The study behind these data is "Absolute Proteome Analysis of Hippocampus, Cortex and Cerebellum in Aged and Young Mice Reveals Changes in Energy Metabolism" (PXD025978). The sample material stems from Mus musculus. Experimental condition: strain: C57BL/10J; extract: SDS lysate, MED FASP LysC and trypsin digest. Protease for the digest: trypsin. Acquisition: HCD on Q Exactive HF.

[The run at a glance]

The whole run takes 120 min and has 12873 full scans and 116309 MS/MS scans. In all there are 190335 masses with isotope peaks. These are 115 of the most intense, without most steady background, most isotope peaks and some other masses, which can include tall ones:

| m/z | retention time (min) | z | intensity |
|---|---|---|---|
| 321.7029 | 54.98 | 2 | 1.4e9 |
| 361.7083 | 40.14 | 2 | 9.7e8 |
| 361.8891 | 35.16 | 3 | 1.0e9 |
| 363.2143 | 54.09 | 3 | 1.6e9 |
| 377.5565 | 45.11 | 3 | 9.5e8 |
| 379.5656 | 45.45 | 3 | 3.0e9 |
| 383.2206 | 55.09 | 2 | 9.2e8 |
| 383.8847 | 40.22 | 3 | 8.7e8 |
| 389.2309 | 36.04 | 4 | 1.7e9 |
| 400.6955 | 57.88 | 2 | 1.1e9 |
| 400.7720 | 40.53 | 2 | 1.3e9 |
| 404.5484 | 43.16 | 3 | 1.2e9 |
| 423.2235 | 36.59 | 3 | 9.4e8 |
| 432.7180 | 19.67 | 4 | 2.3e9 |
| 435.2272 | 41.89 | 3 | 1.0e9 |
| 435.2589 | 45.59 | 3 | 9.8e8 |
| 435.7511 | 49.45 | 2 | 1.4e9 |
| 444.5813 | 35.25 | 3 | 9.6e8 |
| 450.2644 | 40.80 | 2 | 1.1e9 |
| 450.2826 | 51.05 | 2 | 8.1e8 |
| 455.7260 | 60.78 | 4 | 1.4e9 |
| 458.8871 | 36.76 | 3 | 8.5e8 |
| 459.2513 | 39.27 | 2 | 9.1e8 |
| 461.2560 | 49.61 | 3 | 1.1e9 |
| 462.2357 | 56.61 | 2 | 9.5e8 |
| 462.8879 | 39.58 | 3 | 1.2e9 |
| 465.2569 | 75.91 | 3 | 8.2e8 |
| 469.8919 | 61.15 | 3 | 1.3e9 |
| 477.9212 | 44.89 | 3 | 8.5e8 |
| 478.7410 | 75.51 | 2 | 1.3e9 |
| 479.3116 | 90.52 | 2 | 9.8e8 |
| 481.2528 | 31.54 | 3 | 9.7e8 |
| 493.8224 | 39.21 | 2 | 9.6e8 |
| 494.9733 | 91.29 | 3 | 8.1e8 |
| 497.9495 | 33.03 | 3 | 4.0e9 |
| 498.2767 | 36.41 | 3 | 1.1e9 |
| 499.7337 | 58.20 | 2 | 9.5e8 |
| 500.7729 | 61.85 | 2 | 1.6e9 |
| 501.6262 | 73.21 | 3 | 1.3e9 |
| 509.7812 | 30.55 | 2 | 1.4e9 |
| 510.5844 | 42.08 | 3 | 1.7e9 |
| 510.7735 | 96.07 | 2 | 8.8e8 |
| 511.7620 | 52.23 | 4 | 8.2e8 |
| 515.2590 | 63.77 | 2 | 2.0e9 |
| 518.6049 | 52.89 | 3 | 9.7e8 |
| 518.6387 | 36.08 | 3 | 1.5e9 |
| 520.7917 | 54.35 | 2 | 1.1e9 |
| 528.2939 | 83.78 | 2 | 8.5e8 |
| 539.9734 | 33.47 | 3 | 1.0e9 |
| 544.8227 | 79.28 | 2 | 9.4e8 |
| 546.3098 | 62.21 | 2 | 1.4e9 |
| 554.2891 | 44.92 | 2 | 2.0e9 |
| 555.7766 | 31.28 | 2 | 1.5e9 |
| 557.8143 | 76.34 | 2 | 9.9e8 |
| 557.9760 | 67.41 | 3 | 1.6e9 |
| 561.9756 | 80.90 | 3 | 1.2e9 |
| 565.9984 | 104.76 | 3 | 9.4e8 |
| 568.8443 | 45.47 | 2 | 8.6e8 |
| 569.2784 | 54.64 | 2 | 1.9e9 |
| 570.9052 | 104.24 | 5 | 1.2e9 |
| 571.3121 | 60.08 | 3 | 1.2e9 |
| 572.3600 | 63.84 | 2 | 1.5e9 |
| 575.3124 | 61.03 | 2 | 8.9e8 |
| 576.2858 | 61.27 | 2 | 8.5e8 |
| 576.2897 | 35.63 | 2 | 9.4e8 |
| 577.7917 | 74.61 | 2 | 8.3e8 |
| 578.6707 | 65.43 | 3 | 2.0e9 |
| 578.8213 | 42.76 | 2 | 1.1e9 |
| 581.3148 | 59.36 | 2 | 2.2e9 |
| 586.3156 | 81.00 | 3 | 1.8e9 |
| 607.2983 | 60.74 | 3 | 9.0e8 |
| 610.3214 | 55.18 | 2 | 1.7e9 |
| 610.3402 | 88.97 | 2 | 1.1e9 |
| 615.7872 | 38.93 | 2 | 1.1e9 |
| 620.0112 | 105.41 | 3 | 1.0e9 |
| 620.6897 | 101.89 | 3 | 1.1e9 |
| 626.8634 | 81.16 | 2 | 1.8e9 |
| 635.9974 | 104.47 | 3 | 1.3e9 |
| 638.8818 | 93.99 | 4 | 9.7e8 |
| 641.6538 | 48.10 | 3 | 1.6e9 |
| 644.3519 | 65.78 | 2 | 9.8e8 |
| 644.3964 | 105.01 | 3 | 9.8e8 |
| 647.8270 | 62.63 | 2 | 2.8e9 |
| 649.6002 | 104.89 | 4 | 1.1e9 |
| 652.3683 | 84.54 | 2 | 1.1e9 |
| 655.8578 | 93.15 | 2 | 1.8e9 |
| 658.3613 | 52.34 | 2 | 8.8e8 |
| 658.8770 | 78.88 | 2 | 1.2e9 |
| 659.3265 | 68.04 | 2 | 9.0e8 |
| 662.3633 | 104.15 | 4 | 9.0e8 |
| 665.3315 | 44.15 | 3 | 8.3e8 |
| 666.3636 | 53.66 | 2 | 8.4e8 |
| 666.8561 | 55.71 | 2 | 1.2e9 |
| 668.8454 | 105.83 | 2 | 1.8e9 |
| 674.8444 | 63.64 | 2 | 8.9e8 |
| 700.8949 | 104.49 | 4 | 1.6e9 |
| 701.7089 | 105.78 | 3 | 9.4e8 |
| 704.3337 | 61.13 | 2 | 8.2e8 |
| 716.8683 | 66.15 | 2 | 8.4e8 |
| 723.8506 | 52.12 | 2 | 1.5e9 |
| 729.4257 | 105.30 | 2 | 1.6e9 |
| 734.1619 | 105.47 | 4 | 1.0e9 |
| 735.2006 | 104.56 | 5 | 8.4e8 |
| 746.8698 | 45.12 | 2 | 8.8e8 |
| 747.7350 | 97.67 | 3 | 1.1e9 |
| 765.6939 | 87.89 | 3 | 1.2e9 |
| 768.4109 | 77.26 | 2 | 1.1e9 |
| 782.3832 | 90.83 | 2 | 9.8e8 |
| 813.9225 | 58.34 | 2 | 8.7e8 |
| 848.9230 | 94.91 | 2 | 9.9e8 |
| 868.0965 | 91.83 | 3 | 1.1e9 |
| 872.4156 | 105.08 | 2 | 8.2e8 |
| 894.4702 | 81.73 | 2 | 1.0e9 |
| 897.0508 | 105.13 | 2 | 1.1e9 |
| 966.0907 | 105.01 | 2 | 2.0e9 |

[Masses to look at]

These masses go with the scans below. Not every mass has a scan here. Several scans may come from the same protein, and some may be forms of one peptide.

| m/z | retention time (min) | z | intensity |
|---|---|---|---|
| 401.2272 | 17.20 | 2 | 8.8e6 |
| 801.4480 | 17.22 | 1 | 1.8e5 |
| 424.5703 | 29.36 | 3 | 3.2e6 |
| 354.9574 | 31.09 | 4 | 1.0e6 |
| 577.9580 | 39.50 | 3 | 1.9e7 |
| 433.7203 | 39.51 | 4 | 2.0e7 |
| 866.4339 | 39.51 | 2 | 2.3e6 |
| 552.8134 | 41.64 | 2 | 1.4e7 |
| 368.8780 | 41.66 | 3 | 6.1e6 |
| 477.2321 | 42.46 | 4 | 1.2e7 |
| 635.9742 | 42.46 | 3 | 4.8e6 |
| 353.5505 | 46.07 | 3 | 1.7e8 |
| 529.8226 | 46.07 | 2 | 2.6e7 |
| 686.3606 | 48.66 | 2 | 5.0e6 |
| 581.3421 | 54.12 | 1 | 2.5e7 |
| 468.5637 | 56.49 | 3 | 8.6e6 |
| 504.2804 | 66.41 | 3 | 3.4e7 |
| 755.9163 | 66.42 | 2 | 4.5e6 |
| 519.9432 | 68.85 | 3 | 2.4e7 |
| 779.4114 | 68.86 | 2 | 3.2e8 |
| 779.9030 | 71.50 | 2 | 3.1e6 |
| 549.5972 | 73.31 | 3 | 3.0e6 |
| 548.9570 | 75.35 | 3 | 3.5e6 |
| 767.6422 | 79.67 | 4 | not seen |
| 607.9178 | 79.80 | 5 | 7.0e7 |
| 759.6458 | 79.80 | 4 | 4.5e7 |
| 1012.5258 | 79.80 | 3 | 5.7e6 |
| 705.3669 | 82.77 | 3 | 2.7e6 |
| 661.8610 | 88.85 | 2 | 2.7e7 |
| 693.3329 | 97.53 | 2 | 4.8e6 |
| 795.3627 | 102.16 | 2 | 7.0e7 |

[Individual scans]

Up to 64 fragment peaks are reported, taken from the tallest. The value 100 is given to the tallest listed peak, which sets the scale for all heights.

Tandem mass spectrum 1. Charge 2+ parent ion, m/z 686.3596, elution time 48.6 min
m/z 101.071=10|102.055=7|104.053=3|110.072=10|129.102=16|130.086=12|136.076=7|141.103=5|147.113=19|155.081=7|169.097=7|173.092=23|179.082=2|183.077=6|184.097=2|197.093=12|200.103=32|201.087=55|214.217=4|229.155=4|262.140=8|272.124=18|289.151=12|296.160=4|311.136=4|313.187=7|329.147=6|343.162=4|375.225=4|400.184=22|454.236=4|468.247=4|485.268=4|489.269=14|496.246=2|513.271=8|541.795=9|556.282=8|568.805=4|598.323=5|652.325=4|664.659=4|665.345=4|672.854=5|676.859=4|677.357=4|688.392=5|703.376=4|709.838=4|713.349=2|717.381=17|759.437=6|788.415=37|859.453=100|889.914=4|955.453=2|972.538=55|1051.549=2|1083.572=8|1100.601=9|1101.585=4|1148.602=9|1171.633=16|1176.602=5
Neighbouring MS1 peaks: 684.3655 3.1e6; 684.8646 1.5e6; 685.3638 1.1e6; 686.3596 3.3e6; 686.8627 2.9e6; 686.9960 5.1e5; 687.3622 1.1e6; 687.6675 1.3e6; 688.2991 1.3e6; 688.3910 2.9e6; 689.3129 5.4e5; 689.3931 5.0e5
Peptide call: AEAQIAAK[+100.0160]NLDK 0.90
Source protein: Aspartate aminotransferase, mitochondrial (Got2, P05202)
Labelled peaks: y7 = 859.453, b2 = 201.087, y8 = 972.538, y6 = 788.415, internal AQ = 200.103, a2 = 173.092, b4 = 400.184, y1 = 147.113, b3 = 272.124, y5 = 717.381, y10 = 1171.633, y1-H2O = 129.102, y4 = 489.269, y1-NH3 = 130.086, Q immonium = 101.071, y9 = 1100.601, y9-H2O++ = 541.795, b5 = 513.271, y2 = 262.140, y9-NH3 = 1083.572, E immonium = 102.055, internal AQI = 313.187, b2-H2O = 183.077, internal EAQ = 329.147, y3 = 375.225, precursor-H2O++ = 677.357, internal EAQ-H2O = 311.136, internal K[+100.0160]N = 343.162, b5-NH3 = 496.246

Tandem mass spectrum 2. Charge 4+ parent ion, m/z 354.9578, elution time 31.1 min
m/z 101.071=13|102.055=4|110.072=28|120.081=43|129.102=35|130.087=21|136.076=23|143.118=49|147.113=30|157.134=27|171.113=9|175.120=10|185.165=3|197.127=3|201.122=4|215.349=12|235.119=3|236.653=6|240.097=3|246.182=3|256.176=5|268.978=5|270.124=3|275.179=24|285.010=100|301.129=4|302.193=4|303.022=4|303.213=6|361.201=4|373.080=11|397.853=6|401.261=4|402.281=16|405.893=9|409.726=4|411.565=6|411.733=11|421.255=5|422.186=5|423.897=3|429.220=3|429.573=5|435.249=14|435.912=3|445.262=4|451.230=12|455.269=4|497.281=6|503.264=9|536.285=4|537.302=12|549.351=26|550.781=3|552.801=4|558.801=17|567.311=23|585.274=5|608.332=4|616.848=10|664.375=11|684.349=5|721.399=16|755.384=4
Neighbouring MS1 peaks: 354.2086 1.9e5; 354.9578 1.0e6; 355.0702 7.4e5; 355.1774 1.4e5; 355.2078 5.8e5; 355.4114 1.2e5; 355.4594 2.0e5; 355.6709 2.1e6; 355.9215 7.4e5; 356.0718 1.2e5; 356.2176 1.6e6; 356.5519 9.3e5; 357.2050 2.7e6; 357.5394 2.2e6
Peptide call: LAVRQQGDFVRK 0.99
Source protein: Glycine--tRNA ligase (Gars1, Q9CZD3)
Labelled peaks: F immonium = 120.081, y1-H2O = 129.102, y1 = 147.113, a2 = 157.134, y4 = 549.351, y4++ = 275.179, y9++ = 567.311, y1-NH3 = 130.087, y9-NH3++ = 558.801, y6 = 721.399, y3 = 402.281, y11+++ = 435.249, Q immonium = 101.071, y5 = 664.375, y10++ = 616.848, y10+++ = 411.565, y2 = 303.213, internal AVRQ = 455.269, y10-NH3++ = 608.332, y6++ = 361.201

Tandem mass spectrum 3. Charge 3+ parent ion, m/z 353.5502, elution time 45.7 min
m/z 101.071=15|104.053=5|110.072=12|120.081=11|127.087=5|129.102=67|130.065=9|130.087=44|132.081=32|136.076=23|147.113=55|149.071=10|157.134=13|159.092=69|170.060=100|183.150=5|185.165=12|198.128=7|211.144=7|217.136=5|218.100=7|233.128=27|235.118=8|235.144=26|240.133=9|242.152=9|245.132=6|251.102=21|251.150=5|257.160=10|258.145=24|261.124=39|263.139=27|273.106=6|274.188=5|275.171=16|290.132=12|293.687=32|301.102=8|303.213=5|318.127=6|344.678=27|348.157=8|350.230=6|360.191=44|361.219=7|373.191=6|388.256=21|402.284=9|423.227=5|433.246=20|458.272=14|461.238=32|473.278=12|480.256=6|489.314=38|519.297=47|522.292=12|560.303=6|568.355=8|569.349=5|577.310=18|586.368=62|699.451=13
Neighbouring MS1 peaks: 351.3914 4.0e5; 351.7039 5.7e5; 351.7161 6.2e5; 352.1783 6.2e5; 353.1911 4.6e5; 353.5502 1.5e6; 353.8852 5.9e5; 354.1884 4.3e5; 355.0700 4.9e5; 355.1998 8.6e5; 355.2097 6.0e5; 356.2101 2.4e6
Peptide call: PYVLPSVRK 0.99
Source protein: Aspartate aminotransferase, mitochondrial (Got2, P05202)
Labelled peaks: y1-H2O = 129.102, y5 = 586.368, y1 = 147.113, b3 = 360.191, y1-NH3 = 130.087, b2 = 261.124, y4 = 489.314, y5++ = 293.687, a2 = 233.128, Y immonium = 136.076, y6 = 699.451, b4 = 473.278, y3 = 402.284, y5-H2O = 568.355, y6++ = 350.230, y2 = 303.213

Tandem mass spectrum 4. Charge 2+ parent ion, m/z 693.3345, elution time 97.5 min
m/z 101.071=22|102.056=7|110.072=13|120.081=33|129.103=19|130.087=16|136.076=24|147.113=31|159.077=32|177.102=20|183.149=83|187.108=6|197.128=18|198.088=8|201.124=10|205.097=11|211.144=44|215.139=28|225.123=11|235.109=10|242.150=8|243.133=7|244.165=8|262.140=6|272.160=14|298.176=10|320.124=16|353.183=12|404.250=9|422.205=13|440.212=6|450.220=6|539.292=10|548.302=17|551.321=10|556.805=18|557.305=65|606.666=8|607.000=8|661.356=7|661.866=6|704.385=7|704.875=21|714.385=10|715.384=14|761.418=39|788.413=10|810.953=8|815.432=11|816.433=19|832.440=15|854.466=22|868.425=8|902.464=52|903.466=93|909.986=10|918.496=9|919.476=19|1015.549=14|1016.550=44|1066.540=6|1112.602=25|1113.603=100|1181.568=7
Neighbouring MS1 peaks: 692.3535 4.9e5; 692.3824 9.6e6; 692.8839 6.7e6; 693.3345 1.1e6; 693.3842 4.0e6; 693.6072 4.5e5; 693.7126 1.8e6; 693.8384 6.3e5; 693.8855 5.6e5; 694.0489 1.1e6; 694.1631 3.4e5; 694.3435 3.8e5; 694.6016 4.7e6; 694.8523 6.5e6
Peptide call: GFDFSGALEDISK 0.90
Source protein: Aspartate aminotransferase, mitochondrial (Got2, P05202)
Labelled peaks: F immonium = 120.081, y1 = 147.113, a2 = 177.102, y1-H2O = 129.103, y9 = 919.476, b3 = 320.124, y1-NH3 = 130.087, y8 = 832.440, b2 = 205.097, E immonium = 102.056, y6 = 704.385, y11 = 1181.568, y10 = 1066.540

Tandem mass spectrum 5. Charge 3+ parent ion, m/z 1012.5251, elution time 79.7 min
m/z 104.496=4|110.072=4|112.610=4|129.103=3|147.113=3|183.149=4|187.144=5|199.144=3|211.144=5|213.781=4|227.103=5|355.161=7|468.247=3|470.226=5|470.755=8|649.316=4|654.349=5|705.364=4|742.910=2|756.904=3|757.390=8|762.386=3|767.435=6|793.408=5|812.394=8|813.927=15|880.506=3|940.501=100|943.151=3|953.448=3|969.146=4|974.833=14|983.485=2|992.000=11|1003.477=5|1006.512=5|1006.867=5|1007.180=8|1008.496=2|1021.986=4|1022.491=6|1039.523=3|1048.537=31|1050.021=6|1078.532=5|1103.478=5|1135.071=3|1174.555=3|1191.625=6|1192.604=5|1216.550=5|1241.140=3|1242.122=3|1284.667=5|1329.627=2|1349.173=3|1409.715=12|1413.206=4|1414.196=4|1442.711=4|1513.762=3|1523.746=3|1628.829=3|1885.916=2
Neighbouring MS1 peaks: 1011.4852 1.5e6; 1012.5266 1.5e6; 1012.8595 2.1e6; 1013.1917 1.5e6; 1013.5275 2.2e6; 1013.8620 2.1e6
Peptide call: IPEQSVLLLHACAHNPTGVDPRPEQWK 0.90
Source protein: Aspartate aminotransferase, mitochondrial (Got2, P05202)
Labelled peaks: y7 = 940.501, b20++ = 1048.537, b15++ = 813.927, y26+++ = 974.833, y12 = 1409.715, y7++ = 470.755, internal PEQ = 355.161, y21++ = 1191.625, y18++ 13C = 1022.491, b7 = 767.435, y23++ = 1284.667, internal PTGVD = 470.226, internal PE = 227.103, y19++ = 1078.532, b6 = 654.349, precursor-H2O+++ = 1006.512, b2 = 211.144, y18++ = 1021.986, y12++ = 705.364, y25++ = 1413.206, a2 = 183.149, H immonium = 110.072, b8 = 880.506, y1 = 147.113, y13 = 1523.746, y1-H2O = 129.103, y17++ = 953.448, y20++ = 1135.071, y22++ = 1241.140, y13++ = 762.386, b14++ = 756.904, b20-H2O++ = 1039.523, b4 = 468.247

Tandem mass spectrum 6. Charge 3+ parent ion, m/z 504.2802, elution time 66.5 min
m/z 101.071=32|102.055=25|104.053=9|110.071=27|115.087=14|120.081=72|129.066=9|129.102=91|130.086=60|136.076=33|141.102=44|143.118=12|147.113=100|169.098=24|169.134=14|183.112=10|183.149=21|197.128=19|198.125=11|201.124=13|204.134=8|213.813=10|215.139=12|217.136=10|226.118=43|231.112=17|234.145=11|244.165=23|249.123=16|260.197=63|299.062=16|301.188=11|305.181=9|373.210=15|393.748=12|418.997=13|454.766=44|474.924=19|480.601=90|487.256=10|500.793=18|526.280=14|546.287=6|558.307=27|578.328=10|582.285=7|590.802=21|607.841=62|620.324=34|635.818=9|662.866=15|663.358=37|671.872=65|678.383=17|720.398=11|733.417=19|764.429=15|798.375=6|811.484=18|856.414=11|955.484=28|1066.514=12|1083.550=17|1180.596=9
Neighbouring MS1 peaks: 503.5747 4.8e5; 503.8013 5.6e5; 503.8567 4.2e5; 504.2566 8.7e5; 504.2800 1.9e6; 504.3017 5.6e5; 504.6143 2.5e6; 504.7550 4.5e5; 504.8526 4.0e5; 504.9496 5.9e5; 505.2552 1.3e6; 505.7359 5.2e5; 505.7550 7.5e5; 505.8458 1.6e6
Peptide call: APQVDVDRAVAELK 0.99
Source protein: Glycine--tRNA ligase (Gars1, Q9CZD3)
Labelled peaks: y1 = 147.113, y1-H2O = 129.102, y13+++ = 480.601, y12++ = 671.872, y2 = 260.197, y11++ = 607.841, y1-NH3 = 130.086, a2 = 141.102, y12-NH3++ = 663.358, Q immonium = 101.071, y10++ = 558.307, E immonium = 102.055, b2 = 169.098, y9++ = 500.793, y12-H2O++ = 662.866, b10++ = 526.280, y7++ = 393.748, y13++ = 720.398

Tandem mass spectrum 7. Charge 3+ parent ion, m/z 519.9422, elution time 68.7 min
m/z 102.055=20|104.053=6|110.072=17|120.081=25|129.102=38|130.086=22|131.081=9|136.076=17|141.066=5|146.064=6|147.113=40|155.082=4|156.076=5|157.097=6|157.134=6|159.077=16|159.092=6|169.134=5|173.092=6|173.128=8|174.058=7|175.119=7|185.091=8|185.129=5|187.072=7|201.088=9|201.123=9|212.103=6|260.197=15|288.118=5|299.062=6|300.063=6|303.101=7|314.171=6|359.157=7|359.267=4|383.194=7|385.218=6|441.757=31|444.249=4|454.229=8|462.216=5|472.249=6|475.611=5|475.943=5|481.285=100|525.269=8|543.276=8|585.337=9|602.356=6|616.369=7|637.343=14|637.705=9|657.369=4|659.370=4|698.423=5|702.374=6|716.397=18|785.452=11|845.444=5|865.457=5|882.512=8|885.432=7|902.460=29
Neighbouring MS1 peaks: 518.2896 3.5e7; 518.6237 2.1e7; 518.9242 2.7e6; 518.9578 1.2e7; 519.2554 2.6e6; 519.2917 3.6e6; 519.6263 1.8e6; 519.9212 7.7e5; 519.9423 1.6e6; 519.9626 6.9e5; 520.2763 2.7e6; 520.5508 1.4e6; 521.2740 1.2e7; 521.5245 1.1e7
Peptide call: ASAELALGENNEVLK 0.99
Source protein: Aspartate aminotransferase, mitochondrial (Got2, P05202)
Labelled peaks: y1 = 147.113, y1-H2O = 129.102, y8 = 902.460, y1-NH3 = 130.086, E immonium = 102.055, y6 = 716.397, b2 = 159.077, y2 = 260.197, a2 = 131.081, b6 = 543.276, b5-H2O = 454.229, b6-H2O = 525.269, y8-NH3 = 885.432, b4 = 359.157, internal AEL = 314.171, b5 = 472.249, y5 = 602.356, b3-H2O = 212.103, b2-H2O = 141.066, internal SAE = 288.118, y7 = 845.444, a5 = 444.249, y3 = 359.267

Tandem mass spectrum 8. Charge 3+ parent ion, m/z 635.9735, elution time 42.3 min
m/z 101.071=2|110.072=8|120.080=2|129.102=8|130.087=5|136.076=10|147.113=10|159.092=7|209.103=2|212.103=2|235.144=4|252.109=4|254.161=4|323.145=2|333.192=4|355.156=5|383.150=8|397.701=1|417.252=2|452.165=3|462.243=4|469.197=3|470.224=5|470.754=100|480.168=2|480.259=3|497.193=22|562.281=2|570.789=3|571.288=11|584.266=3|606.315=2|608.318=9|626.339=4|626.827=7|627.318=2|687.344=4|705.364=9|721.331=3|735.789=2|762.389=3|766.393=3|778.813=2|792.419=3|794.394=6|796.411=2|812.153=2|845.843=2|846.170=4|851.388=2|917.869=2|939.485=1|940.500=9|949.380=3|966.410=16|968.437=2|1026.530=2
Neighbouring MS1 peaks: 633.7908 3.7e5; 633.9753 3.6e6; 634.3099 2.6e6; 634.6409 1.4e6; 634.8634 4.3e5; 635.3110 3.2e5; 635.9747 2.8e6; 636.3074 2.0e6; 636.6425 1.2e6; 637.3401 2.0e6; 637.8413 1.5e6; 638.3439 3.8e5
Against scan 5, this peptide measures about 1129.65 Da lighter. The peaks in common include scan 5's y1, y7, y7++, y12++ and y13++.
Peptide call: ACAHNPTGVDPRPEQWK 0.99
Source protein: Aspartate aminotransferase, mitochondrial (Got2, P05202)
Labelled peaks: y7++ = 470.754, b5 = 497.193, b10 = 966.410, y1 = 147.113, y7 = 940.500, internal PRPEQ = 608.318, y12++ = 705.364, H immonium = 110.072, b4 = 383.150, y1-H2O = 129.102, W immonium = 159.092, internal PRPEQW = 794.394, y1-NH3 = 130.087, a4 = 355.156, internal PTGVD = 470.224, internal PR = 254.161, internal HN = 252.109, y5 = 687.344, y2 = 333.192, y7-NH3++ = 462.243, a5 = 469.197, b10-NH3 = 949.380, internal PRPE = 480.259, y13++ = 762.389, b5-NH3 = 480.168, y10++ = 606.315, internal AHN = 323.145, Q immonium = 101.071, b9 = 851.388, internal AH = 209.103, internal NP = 212.103

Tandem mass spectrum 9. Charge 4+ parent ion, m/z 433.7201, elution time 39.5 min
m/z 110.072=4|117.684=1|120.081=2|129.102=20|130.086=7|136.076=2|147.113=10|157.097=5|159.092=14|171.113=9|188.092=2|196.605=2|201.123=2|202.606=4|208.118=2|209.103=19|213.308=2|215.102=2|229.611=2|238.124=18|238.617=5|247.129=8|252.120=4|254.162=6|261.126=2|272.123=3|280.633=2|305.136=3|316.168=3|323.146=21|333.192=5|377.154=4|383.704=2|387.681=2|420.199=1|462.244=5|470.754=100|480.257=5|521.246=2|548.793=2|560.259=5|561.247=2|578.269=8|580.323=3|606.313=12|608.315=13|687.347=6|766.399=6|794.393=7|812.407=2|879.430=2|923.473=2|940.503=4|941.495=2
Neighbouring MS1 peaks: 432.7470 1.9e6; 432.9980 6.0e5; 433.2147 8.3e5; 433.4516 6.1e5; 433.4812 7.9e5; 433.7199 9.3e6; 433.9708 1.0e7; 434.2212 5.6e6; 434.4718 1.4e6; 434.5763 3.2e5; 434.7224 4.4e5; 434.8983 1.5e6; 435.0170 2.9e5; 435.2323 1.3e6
Against scan 8, this peptide measures about 174.05 Da lighter. The peaks in common include that scan's y1, y2, y5, y7, y7++ and y10++. Shifted by that mass: that scan's b4 to 209.103 (b2 here), b5 to 323.146 (b3 here).
Peptide call: AHNPTGVDPRPEQWK 0.99
Source protein: Aspartate aminotransferase, mitochondrial (Got2, P05202)
Labelled peaks: y7++ = 470.754, b3 = 323.146, y1-H2O = 129.102, b2 = 209.103, W immonium = 159.092, internal PRPEQ = 608.315, y10++ = 606.313, y1 = 147.113, b6 = 578.269, internal PRPEQW = 794.393, y1-NH3 = 130.086, internal PR = 254.162, y5 = 687.347, y2 = 333.192, internal PRPE = 480.257, internal GV = 157.097, b6-H2O = 560.259, y7-NH3++ = 462.244, y7 = 940.503, b5-H2O++ = 252.120, H immonium = 110.072, internal GVD = 272.123, y2-NH3 = 316.168, b3-H2O = 305.136, b6-H2O++ = 280.633, internal VD = 215.102, b6-NH3 = 561.247, b5 = 521.246, b8-H2O++ = 387.681, b5++ = 261.126, y7-NH3 = 923.473, b4 = 420.199

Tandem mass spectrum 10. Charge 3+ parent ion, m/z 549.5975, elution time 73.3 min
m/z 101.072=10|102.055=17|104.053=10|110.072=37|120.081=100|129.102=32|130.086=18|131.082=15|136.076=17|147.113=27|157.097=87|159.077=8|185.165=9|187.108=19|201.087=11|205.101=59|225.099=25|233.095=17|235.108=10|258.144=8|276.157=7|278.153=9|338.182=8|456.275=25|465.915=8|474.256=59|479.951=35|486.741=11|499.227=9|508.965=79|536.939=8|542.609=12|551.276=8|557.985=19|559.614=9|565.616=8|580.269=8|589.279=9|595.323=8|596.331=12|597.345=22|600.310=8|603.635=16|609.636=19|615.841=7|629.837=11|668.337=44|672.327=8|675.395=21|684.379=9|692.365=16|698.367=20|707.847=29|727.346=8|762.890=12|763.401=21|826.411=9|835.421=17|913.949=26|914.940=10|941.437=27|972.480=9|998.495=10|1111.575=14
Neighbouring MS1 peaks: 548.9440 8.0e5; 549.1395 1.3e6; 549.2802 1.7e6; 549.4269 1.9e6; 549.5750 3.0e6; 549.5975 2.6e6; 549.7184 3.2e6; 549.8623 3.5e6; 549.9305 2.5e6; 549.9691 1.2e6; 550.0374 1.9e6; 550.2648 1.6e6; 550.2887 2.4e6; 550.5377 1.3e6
Peptide call: TMAEIEHFVDPTEK 0.99
Source protein: Glycine--tRNA ligase (Gars1, Q9CZD3)
Labelled peaks: F immonium = 120.081, y4 = 474.256, a2 = 205.101, H immonium = 110.072, y1-H2O = 129.102, y12++ = 707.847, y1 = 147.113, y1-NH3 = 130.086, E immonium = 102.055, y7 = 835.421, b2 = 233.095, y8++ = 486.741, M immonium = 104.053, y8 = 972.480, y5 = 589.279, internal HFVD = 499.227, y11++ = 672.327, y2-H2O = 258.144, y2 = 276.157

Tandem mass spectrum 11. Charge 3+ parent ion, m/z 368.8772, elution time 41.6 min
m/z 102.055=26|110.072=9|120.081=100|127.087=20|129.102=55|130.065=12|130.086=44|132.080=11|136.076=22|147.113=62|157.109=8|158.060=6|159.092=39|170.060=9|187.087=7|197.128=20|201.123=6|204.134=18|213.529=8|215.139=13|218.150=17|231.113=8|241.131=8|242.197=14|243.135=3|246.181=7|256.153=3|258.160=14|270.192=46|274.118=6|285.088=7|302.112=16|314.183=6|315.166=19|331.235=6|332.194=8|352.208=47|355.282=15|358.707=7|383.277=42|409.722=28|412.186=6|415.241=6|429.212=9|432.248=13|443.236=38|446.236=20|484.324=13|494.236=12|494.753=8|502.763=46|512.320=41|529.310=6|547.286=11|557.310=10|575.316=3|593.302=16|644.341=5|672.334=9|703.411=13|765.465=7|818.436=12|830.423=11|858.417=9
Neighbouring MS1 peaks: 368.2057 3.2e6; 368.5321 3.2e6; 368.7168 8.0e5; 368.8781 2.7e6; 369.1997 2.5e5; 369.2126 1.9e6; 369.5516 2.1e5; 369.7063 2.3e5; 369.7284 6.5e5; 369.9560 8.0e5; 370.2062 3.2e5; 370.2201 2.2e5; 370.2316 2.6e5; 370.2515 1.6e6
Peptide call: RLLEFNQGK 0.99
Source protein: Glycine--tRNA ligase (Gars1, Q9CZD3)
Labelled peaks: F immonium = 120.081, y1 = 147.113, y1-H2O = 129.102, b2 = 270.192, y1-NH3 = 130.086, b3 = 383.277, b4 = 512.320, E immonium = 102.055, b2-NH3++ = 127.087, y4 = 446.236, y3-NH3 = 315.166, y2 = 204.134, y5 = 593.302, a3 = 355.282, a2 = 242.197, a4 = 484.324, internal LE-CO = 215.139, y4-NH3 = 429.212, y3 = 332.194, y3-H2O = 314.183, internal LE = 243.135

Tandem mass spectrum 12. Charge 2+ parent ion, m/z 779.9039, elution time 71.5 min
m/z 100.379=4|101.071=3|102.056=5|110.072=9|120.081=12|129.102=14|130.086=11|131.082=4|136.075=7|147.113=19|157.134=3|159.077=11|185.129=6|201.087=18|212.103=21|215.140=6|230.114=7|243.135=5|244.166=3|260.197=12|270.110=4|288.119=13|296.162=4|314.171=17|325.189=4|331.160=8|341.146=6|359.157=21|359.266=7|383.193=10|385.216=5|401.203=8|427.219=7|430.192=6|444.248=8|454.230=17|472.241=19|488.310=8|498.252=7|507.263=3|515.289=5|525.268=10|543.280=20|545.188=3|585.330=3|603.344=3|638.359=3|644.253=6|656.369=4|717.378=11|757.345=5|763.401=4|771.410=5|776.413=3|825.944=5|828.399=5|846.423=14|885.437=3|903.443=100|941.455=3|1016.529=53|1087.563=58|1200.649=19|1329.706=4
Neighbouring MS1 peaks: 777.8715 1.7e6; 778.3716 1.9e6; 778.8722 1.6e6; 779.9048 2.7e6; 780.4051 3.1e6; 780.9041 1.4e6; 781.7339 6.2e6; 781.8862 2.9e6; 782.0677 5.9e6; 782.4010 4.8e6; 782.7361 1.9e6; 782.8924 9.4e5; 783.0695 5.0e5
Relative to scan 7, this peptide measures about 0.99 Da heavier. Recurring here: scan 7's b2, b4, b5, b6, y1, y2 and y3. Shifted by that mass: scan 7's y5 to 603.344, y6 to 717.378, y7 to 846.423, y8 to 903.443.
Peptide call: ASAELALGENN[+0.9840]EVLK 0.80; or ASAELALGEN[+0.9840]NEVLK 0.20
These differ only in where the modification sits.
Source protein: Aspartate aminotransferase, mitochondrial (Got2, P05202)
Labelled peaks (best match): y8 = 903.443, y10 = 1087.563, y9 = 1016.529, b4 = 359.157, b3-H2O = 212.103, b6 = 543.280, y11 = 1200.649, b5 = 472.241, y1 = 147.113, internal AE = 201.087, b5-H2O = 454.230, internal AEL = 314.171, y7 = 846.423, y1-H2O = 129.102, internal SAE = 288.119, y2 = 260.197, y6 = 717.378, b2 = 159.077, y1-NH3 = 130.086, b6-H2O = 525.268, y4 = 488.310, internal SAEL = 401.203, a4 = 331.160, a5 = 444.248, b3 = 230.114, y3 = 359.266, b4-H2O = 341.146, internal LA = 185.129, internal EL-CO = 215.140, internal EL = 243.135, E immonium = 102.056, a2 = 131.082, internal AEL-H2O = 296.162, internal SAE-H2O = 270.110, b7 = 656.369, y12 = 1329.706, y8-H2O = 885.437, y5-H2O = 585.330, internal LA-CO = 157.134, b7-H2O = 638.359, y5 = 603.344

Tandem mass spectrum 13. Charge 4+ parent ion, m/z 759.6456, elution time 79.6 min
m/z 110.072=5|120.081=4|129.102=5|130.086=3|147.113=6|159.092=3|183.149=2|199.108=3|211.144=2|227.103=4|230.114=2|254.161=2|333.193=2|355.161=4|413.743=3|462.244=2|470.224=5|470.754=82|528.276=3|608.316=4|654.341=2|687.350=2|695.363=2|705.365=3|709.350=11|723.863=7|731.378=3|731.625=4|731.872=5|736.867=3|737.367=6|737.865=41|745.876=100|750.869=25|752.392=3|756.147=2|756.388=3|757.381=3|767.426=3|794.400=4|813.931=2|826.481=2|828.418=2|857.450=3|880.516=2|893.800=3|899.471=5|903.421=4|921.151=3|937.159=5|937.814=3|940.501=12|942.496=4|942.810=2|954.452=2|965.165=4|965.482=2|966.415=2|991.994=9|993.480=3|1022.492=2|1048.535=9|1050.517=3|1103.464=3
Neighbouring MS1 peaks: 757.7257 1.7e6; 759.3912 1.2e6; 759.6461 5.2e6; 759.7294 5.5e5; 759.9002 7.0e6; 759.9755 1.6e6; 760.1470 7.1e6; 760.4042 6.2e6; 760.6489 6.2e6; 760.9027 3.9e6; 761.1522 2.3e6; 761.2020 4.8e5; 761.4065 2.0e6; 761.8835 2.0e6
The same neutral mass as scan 5, in a different charge state and at about the same time. Shared peaks include that scan's b7, b8, b15++, b20++, y1, y7, y7++ and y12++.
Peptide call: IPEQSVLLLHACAHNPTGVDPRPEQWK 0.90
Source protein: Aspartate aminotransferase, mitochondrial (Got2, P05202)
Labelled peaks: y7++ = 470.754, y7 = 940.501, b20++ = 1048.535, y1 = 147.113, y26++++ 13C2 = 731.872, internal PTGVD = 470.224, y1-H2O = 129.102, H immonium = 110.072, y24+++ = 899.471, internal PEQ = 355.161, y26++++ 13C = 731.625, internal PRPEQ = 608.316, internal PRPEQW = 794.400, y12++ = 705.365, y1-NH3 = 130.086, b7 = 767.426, y26++++ = 731.378, W immonium = 159.092, a2 = 183.149, b2 = 211.144, b15++ = 813.931, y5 = 687.350, b6 = 654.341, b8 = 880.516, y2 = 333.193, y7-NH3++ = 462.244

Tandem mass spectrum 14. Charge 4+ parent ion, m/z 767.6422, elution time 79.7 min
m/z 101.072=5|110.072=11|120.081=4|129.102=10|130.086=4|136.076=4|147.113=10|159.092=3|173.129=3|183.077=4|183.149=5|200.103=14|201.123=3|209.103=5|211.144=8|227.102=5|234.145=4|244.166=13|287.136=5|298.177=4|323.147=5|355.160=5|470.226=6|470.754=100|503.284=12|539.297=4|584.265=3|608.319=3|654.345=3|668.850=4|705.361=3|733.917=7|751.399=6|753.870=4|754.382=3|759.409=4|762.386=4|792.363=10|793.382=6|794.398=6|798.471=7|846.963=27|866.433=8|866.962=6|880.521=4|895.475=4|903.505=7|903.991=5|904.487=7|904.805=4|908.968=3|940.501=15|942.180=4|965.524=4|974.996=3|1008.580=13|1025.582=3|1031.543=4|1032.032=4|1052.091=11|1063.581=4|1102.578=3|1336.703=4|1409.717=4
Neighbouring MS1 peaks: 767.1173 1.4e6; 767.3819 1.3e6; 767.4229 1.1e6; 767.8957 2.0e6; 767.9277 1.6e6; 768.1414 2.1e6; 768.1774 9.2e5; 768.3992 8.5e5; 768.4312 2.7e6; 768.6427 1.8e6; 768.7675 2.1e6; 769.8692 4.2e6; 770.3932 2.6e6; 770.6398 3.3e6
Peptide call: IPEQSVLLLHAC[+31.9898]AHNPTGVDPRPEQWK 0.30
Source protein: Aspartate aminotransferase, mitochondrial (Got2, P05202), if the peptide is right
Labelled peaks: y7++ = 470.754, y7 = 940.501, H immonium = 110.072, y1-H2O = 129.102, y1 = 147.113, y15++ = 866.433, b2 = 211.144, internal PTGVD = 470.226, internal PRPEQW = 794.398, y4-NH3++ = 287.136, internal PE = 227.102, a2 = 183.149, Q immonium = 101.072, internal PEQ = 355.160, internal HA = 209.103, internal AHN = 323.147, b12 = 1336.703, b12++ = 668.850, y13++ = 762.386, y13-NH3++ = 753.870, y12 = 1409.717, y1-NH3 = 130.086, b8 = 880.521, y12++ = 705.361, internal PRPEQ = 608.319, b6 = 654.345, W immonium = 159.092

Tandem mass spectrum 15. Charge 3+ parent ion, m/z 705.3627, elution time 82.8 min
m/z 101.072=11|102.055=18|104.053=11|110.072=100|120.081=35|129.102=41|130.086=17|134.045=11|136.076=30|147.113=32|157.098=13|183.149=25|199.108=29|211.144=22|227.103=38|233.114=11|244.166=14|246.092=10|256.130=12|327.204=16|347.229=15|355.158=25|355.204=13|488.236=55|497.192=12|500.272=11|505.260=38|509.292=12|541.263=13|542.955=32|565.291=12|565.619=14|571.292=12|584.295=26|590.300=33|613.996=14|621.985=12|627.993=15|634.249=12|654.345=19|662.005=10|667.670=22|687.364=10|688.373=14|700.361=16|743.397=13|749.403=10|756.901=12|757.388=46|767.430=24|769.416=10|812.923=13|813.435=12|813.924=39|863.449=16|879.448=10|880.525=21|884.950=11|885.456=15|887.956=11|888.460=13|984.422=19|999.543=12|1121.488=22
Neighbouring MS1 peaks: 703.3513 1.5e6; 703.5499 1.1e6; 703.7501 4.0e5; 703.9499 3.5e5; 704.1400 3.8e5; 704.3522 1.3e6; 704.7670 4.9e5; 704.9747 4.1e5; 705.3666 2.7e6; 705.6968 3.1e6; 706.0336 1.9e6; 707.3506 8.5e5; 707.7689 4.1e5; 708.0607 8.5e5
Compared with scan 13, this peptide measures about 921.49 Da lighter. Recurring here: that scan's b2, b6, b7, b8 and b15++.
Peptide call: IPEQSVLLLHACAHNPTGVD 0.99
Source protein: Aspartate aminotransferase, mitochondrial (Got2, P05202)
Labelled peaks: H immonium = 110.072, y5 = 488.236, b15++ = 813.924, a2 = 183.149, b7 = 767.430, y11 = 1121.488, y19+++ = 667.670, b2 = 211.144, b8 = 880.525, y10 = 984.422, b6 = 654.345, E immonium = 102.055, b13++ = 688.373, y17++ 13C = 888.460, internal PEQSV = 541.263, b14++ = 756.901, internal PTG = 256.130, y1 = 134.045, y2 = 233.114, Q immonium = 101.072, y17++ = 887.956, internal ACA = 246.092, y17-NH3++ = 879.448

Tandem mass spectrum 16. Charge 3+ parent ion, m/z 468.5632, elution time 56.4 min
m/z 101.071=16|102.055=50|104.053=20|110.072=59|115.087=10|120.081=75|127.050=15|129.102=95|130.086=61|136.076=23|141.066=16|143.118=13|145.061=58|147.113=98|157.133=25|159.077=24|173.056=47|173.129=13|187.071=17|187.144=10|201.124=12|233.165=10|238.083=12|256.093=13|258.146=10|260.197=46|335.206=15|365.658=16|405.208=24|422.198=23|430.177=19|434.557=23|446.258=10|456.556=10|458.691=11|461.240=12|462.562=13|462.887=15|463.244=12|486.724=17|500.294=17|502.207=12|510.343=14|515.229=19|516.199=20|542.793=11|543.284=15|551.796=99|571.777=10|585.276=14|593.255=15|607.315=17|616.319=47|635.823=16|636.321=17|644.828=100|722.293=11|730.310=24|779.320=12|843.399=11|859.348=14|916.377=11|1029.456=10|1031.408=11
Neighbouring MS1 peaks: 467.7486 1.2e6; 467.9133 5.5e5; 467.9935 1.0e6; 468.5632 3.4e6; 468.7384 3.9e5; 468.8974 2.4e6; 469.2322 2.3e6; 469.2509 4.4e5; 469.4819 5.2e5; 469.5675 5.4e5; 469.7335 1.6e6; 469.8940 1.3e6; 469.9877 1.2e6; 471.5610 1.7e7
Peptide call: N[+0.9840]GECFRADHLLK 0.99
Source protein: Glycine--tRNA ligase (Gars1, Q9CZD3)
Labelled peaks: y11++ = 644.828, y9++ = 551.796, y1 = 147.113, y1-H2O = 129.102, F immonium = 120.081, y1-NH3 = 130.086, H immonium = 110.072, a2 = 145.061, E immonium = 102.055, b2 = 173.056, y10++ = 616.319, y2 = 260.197, internal GE-CO = 159.077, b9++ = 516.199, y8++ = 500.294, y10-H2O++ = 607.315, y11-NH3++ = 636.321, internal GE = 187.071, y11-H2O++ = 635.823, y9-NH3++ = 543.284, precursor-NH3+++ = 462.887, y4 = 510.343, precursor-H2O+++ = 462.562, b7 = 779.320, b9 = 1031.408, y9-H2O++ = 542.793, y3++ = 187.144

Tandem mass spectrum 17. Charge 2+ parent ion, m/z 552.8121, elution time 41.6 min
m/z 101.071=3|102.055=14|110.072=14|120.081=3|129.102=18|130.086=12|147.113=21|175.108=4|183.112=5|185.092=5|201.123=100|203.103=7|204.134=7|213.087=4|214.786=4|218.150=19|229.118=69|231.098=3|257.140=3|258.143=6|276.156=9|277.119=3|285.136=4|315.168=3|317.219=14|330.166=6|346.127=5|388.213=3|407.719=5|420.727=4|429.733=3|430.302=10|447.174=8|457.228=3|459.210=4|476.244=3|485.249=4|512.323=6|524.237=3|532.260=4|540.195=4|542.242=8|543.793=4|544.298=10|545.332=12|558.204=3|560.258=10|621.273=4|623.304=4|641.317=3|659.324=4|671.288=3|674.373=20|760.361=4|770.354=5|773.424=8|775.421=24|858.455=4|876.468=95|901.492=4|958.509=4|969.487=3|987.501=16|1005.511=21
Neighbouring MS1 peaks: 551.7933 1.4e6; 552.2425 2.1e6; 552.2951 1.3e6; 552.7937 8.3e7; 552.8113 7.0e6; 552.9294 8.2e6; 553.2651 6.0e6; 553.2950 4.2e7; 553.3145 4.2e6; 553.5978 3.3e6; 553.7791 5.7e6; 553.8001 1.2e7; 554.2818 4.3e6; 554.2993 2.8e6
Same neutral mass as scan 11, at another charge and at about the same time. Recurring here: scan 11's b4, y1 and y2.
Peptide call: RLLEFNQGK 0.90
Source protein: Glycine--tRNA ligase (Gars1, Q9CZD3)
Labelled peaks: y1 = 147.113, y1-H2O = 129.102, E immonium = 102.055, y1-NH3 = 130.086, precursor-NH3++ = 544.298, b6 = 773.424, y2 = 204.134, b4 = 512.323, b7 = 901.492, b8 = 958.509, y3-NH3 = 315.168, F immonium = 120.081, Q immonium = 101.071
Probable second peptide in the scan: VETTEDLVAK [z=2] - y2 = 218.150, b2 = 229.118, y3 = 317.219, b3 = 330.166, y4 = 430.302, y5 = 545.332, b5 = 560.258, y6 = 674.373, y7 = 775.421, y8 = 876.468, y9 = 1005.511

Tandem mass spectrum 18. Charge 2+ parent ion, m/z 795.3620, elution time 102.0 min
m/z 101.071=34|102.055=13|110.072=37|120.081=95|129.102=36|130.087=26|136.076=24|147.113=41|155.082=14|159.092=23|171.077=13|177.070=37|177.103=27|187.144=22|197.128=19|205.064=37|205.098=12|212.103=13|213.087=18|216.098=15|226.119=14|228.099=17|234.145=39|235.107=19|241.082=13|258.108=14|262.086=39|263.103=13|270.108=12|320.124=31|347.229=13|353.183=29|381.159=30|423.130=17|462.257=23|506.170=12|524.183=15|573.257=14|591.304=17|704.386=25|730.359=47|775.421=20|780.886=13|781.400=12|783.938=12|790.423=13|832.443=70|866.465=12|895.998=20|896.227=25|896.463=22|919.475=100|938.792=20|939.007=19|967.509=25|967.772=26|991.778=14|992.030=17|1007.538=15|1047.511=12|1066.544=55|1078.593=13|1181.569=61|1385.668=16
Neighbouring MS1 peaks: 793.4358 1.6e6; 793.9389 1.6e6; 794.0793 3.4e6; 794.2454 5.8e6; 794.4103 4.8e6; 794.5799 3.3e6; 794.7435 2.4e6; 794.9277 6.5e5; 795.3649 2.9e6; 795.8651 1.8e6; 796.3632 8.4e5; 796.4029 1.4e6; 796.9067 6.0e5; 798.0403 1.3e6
Against scan 4, the neutral mass is about 204.05 Da heavier. The peaks in common include that scan's y1, y6, y8, y9, y10 and y11. Moved by the same mass: scan 4's b3 to 524.183 (b5 here).
Peptide call: TCGFDFSGALEDISK 0.99
Source protein: Aspartate aminotransferase, mitochondrial (Got2, P05202)
Labelled peaks: y9 = 919.475, F immonium = 120.081, y8 = 832.443, y11 = 1181.569, y10 = 1066.544, y1 = 147.113, b3 = 262.086, y2 = 234.145, b2 = 205.064, a2 = 177.070, y1-H2O = 129.102, internal GFD = 320.124, internal GF-CO = 177.103, y1-NH3 = 130.087, y6 = 704.386, y4 = 462.257, y7 = 775.421, internal FS = 235.107, y5 = 591.304, y13 = 1385.668, b5 = 524.183, internal SGA = 216.098, internal FD = 263.103, y3 = 347.229, E immonium = 102.055, internal GF = 205.098, b5-H2O = 506.170

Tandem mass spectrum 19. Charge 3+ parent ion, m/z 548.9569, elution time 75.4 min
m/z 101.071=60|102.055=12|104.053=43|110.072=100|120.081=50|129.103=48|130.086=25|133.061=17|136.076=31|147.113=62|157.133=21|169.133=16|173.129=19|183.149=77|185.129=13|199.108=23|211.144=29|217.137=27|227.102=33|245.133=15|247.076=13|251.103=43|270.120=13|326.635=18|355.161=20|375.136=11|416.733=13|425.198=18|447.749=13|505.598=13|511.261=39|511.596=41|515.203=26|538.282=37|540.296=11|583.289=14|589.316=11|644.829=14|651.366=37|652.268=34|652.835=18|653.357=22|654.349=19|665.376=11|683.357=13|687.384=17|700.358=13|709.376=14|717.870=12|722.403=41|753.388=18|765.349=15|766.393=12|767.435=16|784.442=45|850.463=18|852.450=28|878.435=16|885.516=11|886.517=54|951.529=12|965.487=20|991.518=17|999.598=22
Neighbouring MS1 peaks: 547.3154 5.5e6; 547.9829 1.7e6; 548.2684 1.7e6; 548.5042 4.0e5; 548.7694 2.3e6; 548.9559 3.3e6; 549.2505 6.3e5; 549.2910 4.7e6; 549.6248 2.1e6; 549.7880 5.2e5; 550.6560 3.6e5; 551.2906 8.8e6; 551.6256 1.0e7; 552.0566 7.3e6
Compared with scan 15, the neutral mass is about 469.22 Da lighter. The peaks in common include that scan's b2, b6 and b7. Shifted by that mass, divided by the ion's charge: that scan's y10 to 515.203 (y5 here), y11 to 652.268 (y6 here), y19+++ to 511.261 (y14+++ here).
Peptide call: IPEQSVLLLHACAHN 0.99
Source protein: Aspartate aminotransferase, mitochondrial (Got2, P05202)
Labelled peaks: H immonium = 110.072, a2 = 183.149, Q immonium = 101.071, y14+++ 13C = 511.596, y14+++ = 511.261, y6 = 652.268, b2 = 211.144, y5 = 515.203, internal PEQ = 355.161, b6 = 654.349, internal LHAC = 425.198, y6++ = 326.635, y1 = 133.061, y9 = 991.518, b7 = 767.435, y8 = 878.435, y7 = 765.349, y12-NH3++ = 644.829, y2 = 270.120, y14++ = 766.393, y13++ = 717.870, E immonium = 102.055, y11++ = 589.316

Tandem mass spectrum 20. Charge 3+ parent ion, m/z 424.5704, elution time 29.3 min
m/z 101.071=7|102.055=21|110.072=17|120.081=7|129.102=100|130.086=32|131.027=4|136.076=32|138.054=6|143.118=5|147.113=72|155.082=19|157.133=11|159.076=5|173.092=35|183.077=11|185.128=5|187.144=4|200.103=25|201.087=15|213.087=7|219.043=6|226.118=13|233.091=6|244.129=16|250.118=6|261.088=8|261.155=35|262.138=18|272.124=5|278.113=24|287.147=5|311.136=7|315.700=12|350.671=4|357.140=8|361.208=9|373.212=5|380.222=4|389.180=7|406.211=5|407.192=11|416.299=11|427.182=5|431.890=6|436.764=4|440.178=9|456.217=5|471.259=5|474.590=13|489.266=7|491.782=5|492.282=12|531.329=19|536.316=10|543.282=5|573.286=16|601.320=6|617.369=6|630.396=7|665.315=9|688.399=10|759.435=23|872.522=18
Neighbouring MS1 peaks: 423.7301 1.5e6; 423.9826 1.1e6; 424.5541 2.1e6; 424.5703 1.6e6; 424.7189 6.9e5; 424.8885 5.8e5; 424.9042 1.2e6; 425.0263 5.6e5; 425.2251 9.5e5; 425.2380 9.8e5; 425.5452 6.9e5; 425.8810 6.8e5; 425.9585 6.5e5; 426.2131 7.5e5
Compared with scan 1, this peptide measures about 100.02 Da lighter. Recurring here: that scan's b2, b3, y1, y2 and y4. Shifted by that mass: that scan's y5 to 617.369, y6 to 688.399, y7 to 759.435, y8 to 872.522.
Peptide call: AEAQIAAKNLDK 0.99
Source protein: Aspartate aminotransferase, mitochondrial (Got2, P05202)
Labelled peaks: y1-H2O = 129.102, y1 = 147.113, a2 = 173.092, y1-NH3 = 130.086, y7 = 759.435, E immonium = 102.055, y8 = 872.522, y2 = 262.138, a3 = 244.129, b2 = 201.087, y9-NH3++ = 492.282, b2-H2O = 183.077, y6 = 688.399, y10++ = 536.316, Q immonium = 101.071, y4 = 489.266, y5 = 617.369, b3 = 272.124, y4-H2O = 471.259, y9-H2O++ = 491.782, y8++ = 436.764, y7++ = 380.222

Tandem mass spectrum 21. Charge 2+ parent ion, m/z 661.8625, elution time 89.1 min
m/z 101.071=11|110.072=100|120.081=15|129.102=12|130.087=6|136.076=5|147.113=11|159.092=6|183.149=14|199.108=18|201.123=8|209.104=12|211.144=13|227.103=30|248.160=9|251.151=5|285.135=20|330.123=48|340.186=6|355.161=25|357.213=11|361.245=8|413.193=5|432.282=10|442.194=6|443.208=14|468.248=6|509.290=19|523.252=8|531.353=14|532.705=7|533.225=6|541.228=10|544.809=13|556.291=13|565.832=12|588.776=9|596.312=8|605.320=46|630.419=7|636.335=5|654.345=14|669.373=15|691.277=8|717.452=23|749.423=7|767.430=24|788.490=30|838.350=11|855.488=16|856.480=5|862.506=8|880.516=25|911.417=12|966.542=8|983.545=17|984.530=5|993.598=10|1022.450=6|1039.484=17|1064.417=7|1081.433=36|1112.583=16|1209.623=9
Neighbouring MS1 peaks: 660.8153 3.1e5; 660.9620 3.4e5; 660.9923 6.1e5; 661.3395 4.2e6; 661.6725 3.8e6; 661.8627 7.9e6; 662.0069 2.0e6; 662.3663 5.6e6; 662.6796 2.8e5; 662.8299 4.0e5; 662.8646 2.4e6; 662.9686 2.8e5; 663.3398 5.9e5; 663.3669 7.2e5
Relative to scan 19, this peptide measures about 322.14 Da lighter. The peaks in common include that scan's b2, b6 and b7. Shifted by that mass, divided by the ion's charge: scan 19's y6 to 330.123 (y3 here), y7 to 443.208 (y4 here), y8 to 556.291 (y5 here), y9 to 669.373 (y6 here), y14++ to 605.320 (y11++ here).
Peptide call: IPEQSVLLLHAC 0.99
Source protein: Aspartate aminotransferase, mitochondrial (Got2, P05202)
Labelled peaks: H immonium = 110.072, y3 = 330.123, y11++ = 605.320, internal PE = 227.103, internal PEQ = 355.161, b8 = 880.516, b7 = 767.430, internal PE-CO = 199.108, y9 = 983.545, y10 = 1112.583, y8 = 855.488, y6 = 669.373, y4 = 443.208, a2 = 183.149, b6 = 654.345, y5 = 556.291, b2 = 211.144, b10++ = 565.832, internal HA = 209.104, Q immonium = 101.071, b9 = 993.598, y11 = 1209.623, y11-H2O++ = 596.312, b8-H2O = 862.506, b7-H2O = 749.423, b4 = 468.248, b3 = 340.186, internal PEQS = 442.194, b6-H2O = 636.335, internal LH = 251.151

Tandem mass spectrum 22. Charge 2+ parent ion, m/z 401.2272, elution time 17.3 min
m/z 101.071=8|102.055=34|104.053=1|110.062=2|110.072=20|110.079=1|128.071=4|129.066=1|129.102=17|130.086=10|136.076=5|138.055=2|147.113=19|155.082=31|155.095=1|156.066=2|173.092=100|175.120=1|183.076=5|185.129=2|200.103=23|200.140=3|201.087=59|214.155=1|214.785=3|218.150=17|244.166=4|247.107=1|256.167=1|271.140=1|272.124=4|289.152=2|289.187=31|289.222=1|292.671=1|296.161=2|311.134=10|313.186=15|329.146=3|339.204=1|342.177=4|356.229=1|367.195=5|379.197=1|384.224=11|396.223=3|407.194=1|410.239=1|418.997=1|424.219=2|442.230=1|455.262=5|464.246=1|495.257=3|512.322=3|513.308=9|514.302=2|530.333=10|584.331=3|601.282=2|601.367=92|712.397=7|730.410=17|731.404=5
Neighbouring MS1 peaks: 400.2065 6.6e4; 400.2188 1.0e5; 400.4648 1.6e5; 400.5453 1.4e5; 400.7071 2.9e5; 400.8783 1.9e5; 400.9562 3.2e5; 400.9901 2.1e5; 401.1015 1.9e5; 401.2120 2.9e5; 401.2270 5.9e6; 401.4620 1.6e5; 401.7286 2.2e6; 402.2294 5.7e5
Compared with scan 20, the neutral mass is about 470.25 Da lighter. Shared peaks include that scan's b2, b3 and y1. Moved by the same mass: that scan's y6 to 218.150 (y2 here), y7 to 289.187 (y3 here).
Peptide call: AEAQIAAK 0.99
Source protein: Aspartate aminotransferase, mitochondrial (Got2, P05202)
Labelled peaks: a2 = 173.092, y6 = 601.367, b2 = 201.087, E immonium = 102.055, y3 = 289.187, internal AQ = 200.103, y1 = 147.113, y2 = 218.150, y1-H2O = 129.102, y7 = 730.410, internal AQI = 313.186, internal AQIA = 384.224, y1-NH3 = 130.086, y5 = 530.333, internal EAQ-H2O = 311.134, y5-NH3 = 513.308, Q immonium = 101.071, y7-H2O = 712.397, b2-H2O = 183.076, b3 = 272.124, internal EAQ = 329.146, b5-H2O = 495.257, y2-H2O = 200.140, internal IA = 185.129, y6-NH3++ = 292.671, internal IAA = 256.167, internal EAQI = 442.230

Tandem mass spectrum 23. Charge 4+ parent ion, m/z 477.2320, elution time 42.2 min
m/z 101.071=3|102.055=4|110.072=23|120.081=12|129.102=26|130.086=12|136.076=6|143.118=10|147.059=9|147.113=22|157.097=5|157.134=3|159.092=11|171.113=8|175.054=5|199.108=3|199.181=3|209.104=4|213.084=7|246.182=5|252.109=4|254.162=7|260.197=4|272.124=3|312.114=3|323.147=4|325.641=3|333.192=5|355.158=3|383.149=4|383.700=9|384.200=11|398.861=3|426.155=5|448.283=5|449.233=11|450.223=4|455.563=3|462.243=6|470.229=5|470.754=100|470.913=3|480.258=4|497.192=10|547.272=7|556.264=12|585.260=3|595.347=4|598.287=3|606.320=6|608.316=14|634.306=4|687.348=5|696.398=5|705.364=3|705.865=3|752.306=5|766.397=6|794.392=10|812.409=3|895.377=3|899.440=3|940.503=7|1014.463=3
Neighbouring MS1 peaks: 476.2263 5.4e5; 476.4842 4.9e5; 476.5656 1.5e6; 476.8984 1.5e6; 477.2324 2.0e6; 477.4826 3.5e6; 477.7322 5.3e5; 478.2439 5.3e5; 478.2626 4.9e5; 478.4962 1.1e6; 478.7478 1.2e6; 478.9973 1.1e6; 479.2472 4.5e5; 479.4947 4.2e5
Same neutral mass as scan 8, in a different charge state and at about the same time. Recurring here: that scan's b4, b5, y1, y2, y5, y7, y7++ and y12++.
Peptide call: ACAHNPTGVDPRPEQWK 0.99
Source protein: Aspartate aminotransferase, mitochondrial (Got2, P05202)
Labelled peaks: y7++ = 470.754, y1-H2O = 129.102, H immonium = 110.072, y1 = 147.113, internal PRPEQ = 608.316, y1-NH3 = 130.086, W immonium = 159.092, b5 = 497.192, internal PRPEQW = 794.392, a2 = 147.059, internal PT-CO = 171.113, internal PR = 254.162, y7 = 940.503, y7-NH3++ = 462.243, internal GV = 157.097, y5 = 687.348, y2 = 333.192, internal CAHN = 426.155, b2 = 175.054, internal PTGVD = 470.229, internal AHN = 323.147, E immonium = 102.055, internal PRPE = 480.258, internal HN = 252.109, internal AH = 209.104, b4 = 383.149, y12++ 13C = 705.865, internal CAH = 312.114, Q immonium = 101.071, a4 = 355.158, internal GVD = 272.124, y12++ = 705.364, internal PT = 199.108

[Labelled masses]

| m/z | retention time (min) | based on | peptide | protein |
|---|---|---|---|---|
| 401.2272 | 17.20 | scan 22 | AEAQIAAK | Got2 |
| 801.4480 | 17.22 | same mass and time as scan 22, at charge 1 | AEAQIAAK | Got2 |
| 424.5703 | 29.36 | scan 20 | AEAQIAAKNLDK | Got2 |
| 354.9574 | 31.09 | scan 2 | LAVRQQGDFVRK | Gars1 |
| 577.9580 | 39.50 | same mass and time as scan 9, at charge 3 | AHNPTGVDPRPEQWK | Got2 |
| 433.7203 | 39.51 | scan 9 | AHNPTGVDPRPEQWK | Got2 |
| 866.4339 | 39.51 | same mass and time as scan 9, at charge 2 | AHNPTGVDPRPEQWK | Got2 |
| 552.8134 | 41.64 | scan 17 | RLLEFNQGK | Gars1 |
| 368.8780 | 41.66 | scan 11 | RLLEFNQGK | Gars1 |
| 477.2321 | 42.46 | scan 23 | ACAHNPTGVDPRPEQWK | Got2 |
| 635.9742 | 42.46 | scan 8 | ACAHNPTGVDPRPEQWK | Got2 |
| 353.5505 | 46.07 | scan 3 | PYVLPSVRK | Got2 |
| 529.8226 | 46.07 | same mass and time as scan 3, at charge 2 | PYVLPSVRK | Got2 |
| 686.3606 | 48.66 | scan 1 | AEAQIAAK[+100.0160]NLDK | Got2 |
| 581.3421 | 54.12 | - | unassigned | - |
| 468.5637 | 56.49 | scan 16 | N[+0.9840]GECFRADHLLK | Gars1 |
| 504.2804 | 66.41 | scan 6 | APQVDVDRAVAELK | Gars1 |
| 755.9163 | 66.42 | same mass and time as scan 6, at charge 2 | APQVDVDRAVAELK | Gars1 |
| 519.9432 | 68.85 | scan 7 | ASAELALGENNEVLK | Got2 |
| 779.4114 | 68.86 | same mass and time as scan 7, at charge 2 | ASAELALGENNEVLK | Got2 |
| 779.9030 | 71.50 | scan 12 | ASAELALGENN[+0.9840]EVLK (site uncertain) | Got2 |
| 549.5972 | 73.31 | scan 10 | TMAEIEHFVDPTEK | Gars1 |
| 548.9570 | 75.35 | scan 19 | IPEQSVLLLHACAHN | Got2 |
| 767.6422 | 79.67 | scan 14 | IPEQSVLLLHAC[+31.9898]AHNPTGVDPRPEQWK (only a guess) | Got2, if the peptide is right |
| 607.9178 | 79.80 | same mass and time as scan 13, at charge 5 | IPEQSVLLLHACAHNPTGVDPRPEQWK | Got2 |
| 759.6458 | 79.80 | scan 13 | IPEQSVLLLHACAHNPTGVDPRPEQWK | Got2 |
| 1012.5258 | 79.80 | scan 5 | IPEQSVLLLHACAHNPTGVDPRPEQWK | Got2 |
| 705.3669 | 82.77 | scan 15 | IPEQSVLLLHACAHNPTGVD | Got2 |
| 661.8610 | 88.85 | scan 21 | IPEQSVLLLHAC | Got2 |
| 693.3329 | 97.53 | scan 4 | GFDFSGALEDISK | Got2 |
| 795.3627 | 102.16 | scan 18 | TCGFDFSGALEDISK | Got2 |

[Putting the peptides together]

- Scans 1, 3, 4, 5, 7, 8, 9, 12, 13, 15, 18, 19, 20, 21, 22 and 23: 12 peptides of Aspartate aminotransferase, mitochondrial (Got2, P05202). These scans cover residues 74-94, 108-122 and 186-227 of its 430 residues. Scan 14 may belong here too.
- Scans 2, 6, 10, 11, 16 and 17: 5 peptides of Glycine--tRNA ligase (Gars1, Q9CZD3). These scans cover residues 59-70, 76-89, 198-209, 300-308 and 337-350 of its 729 residues.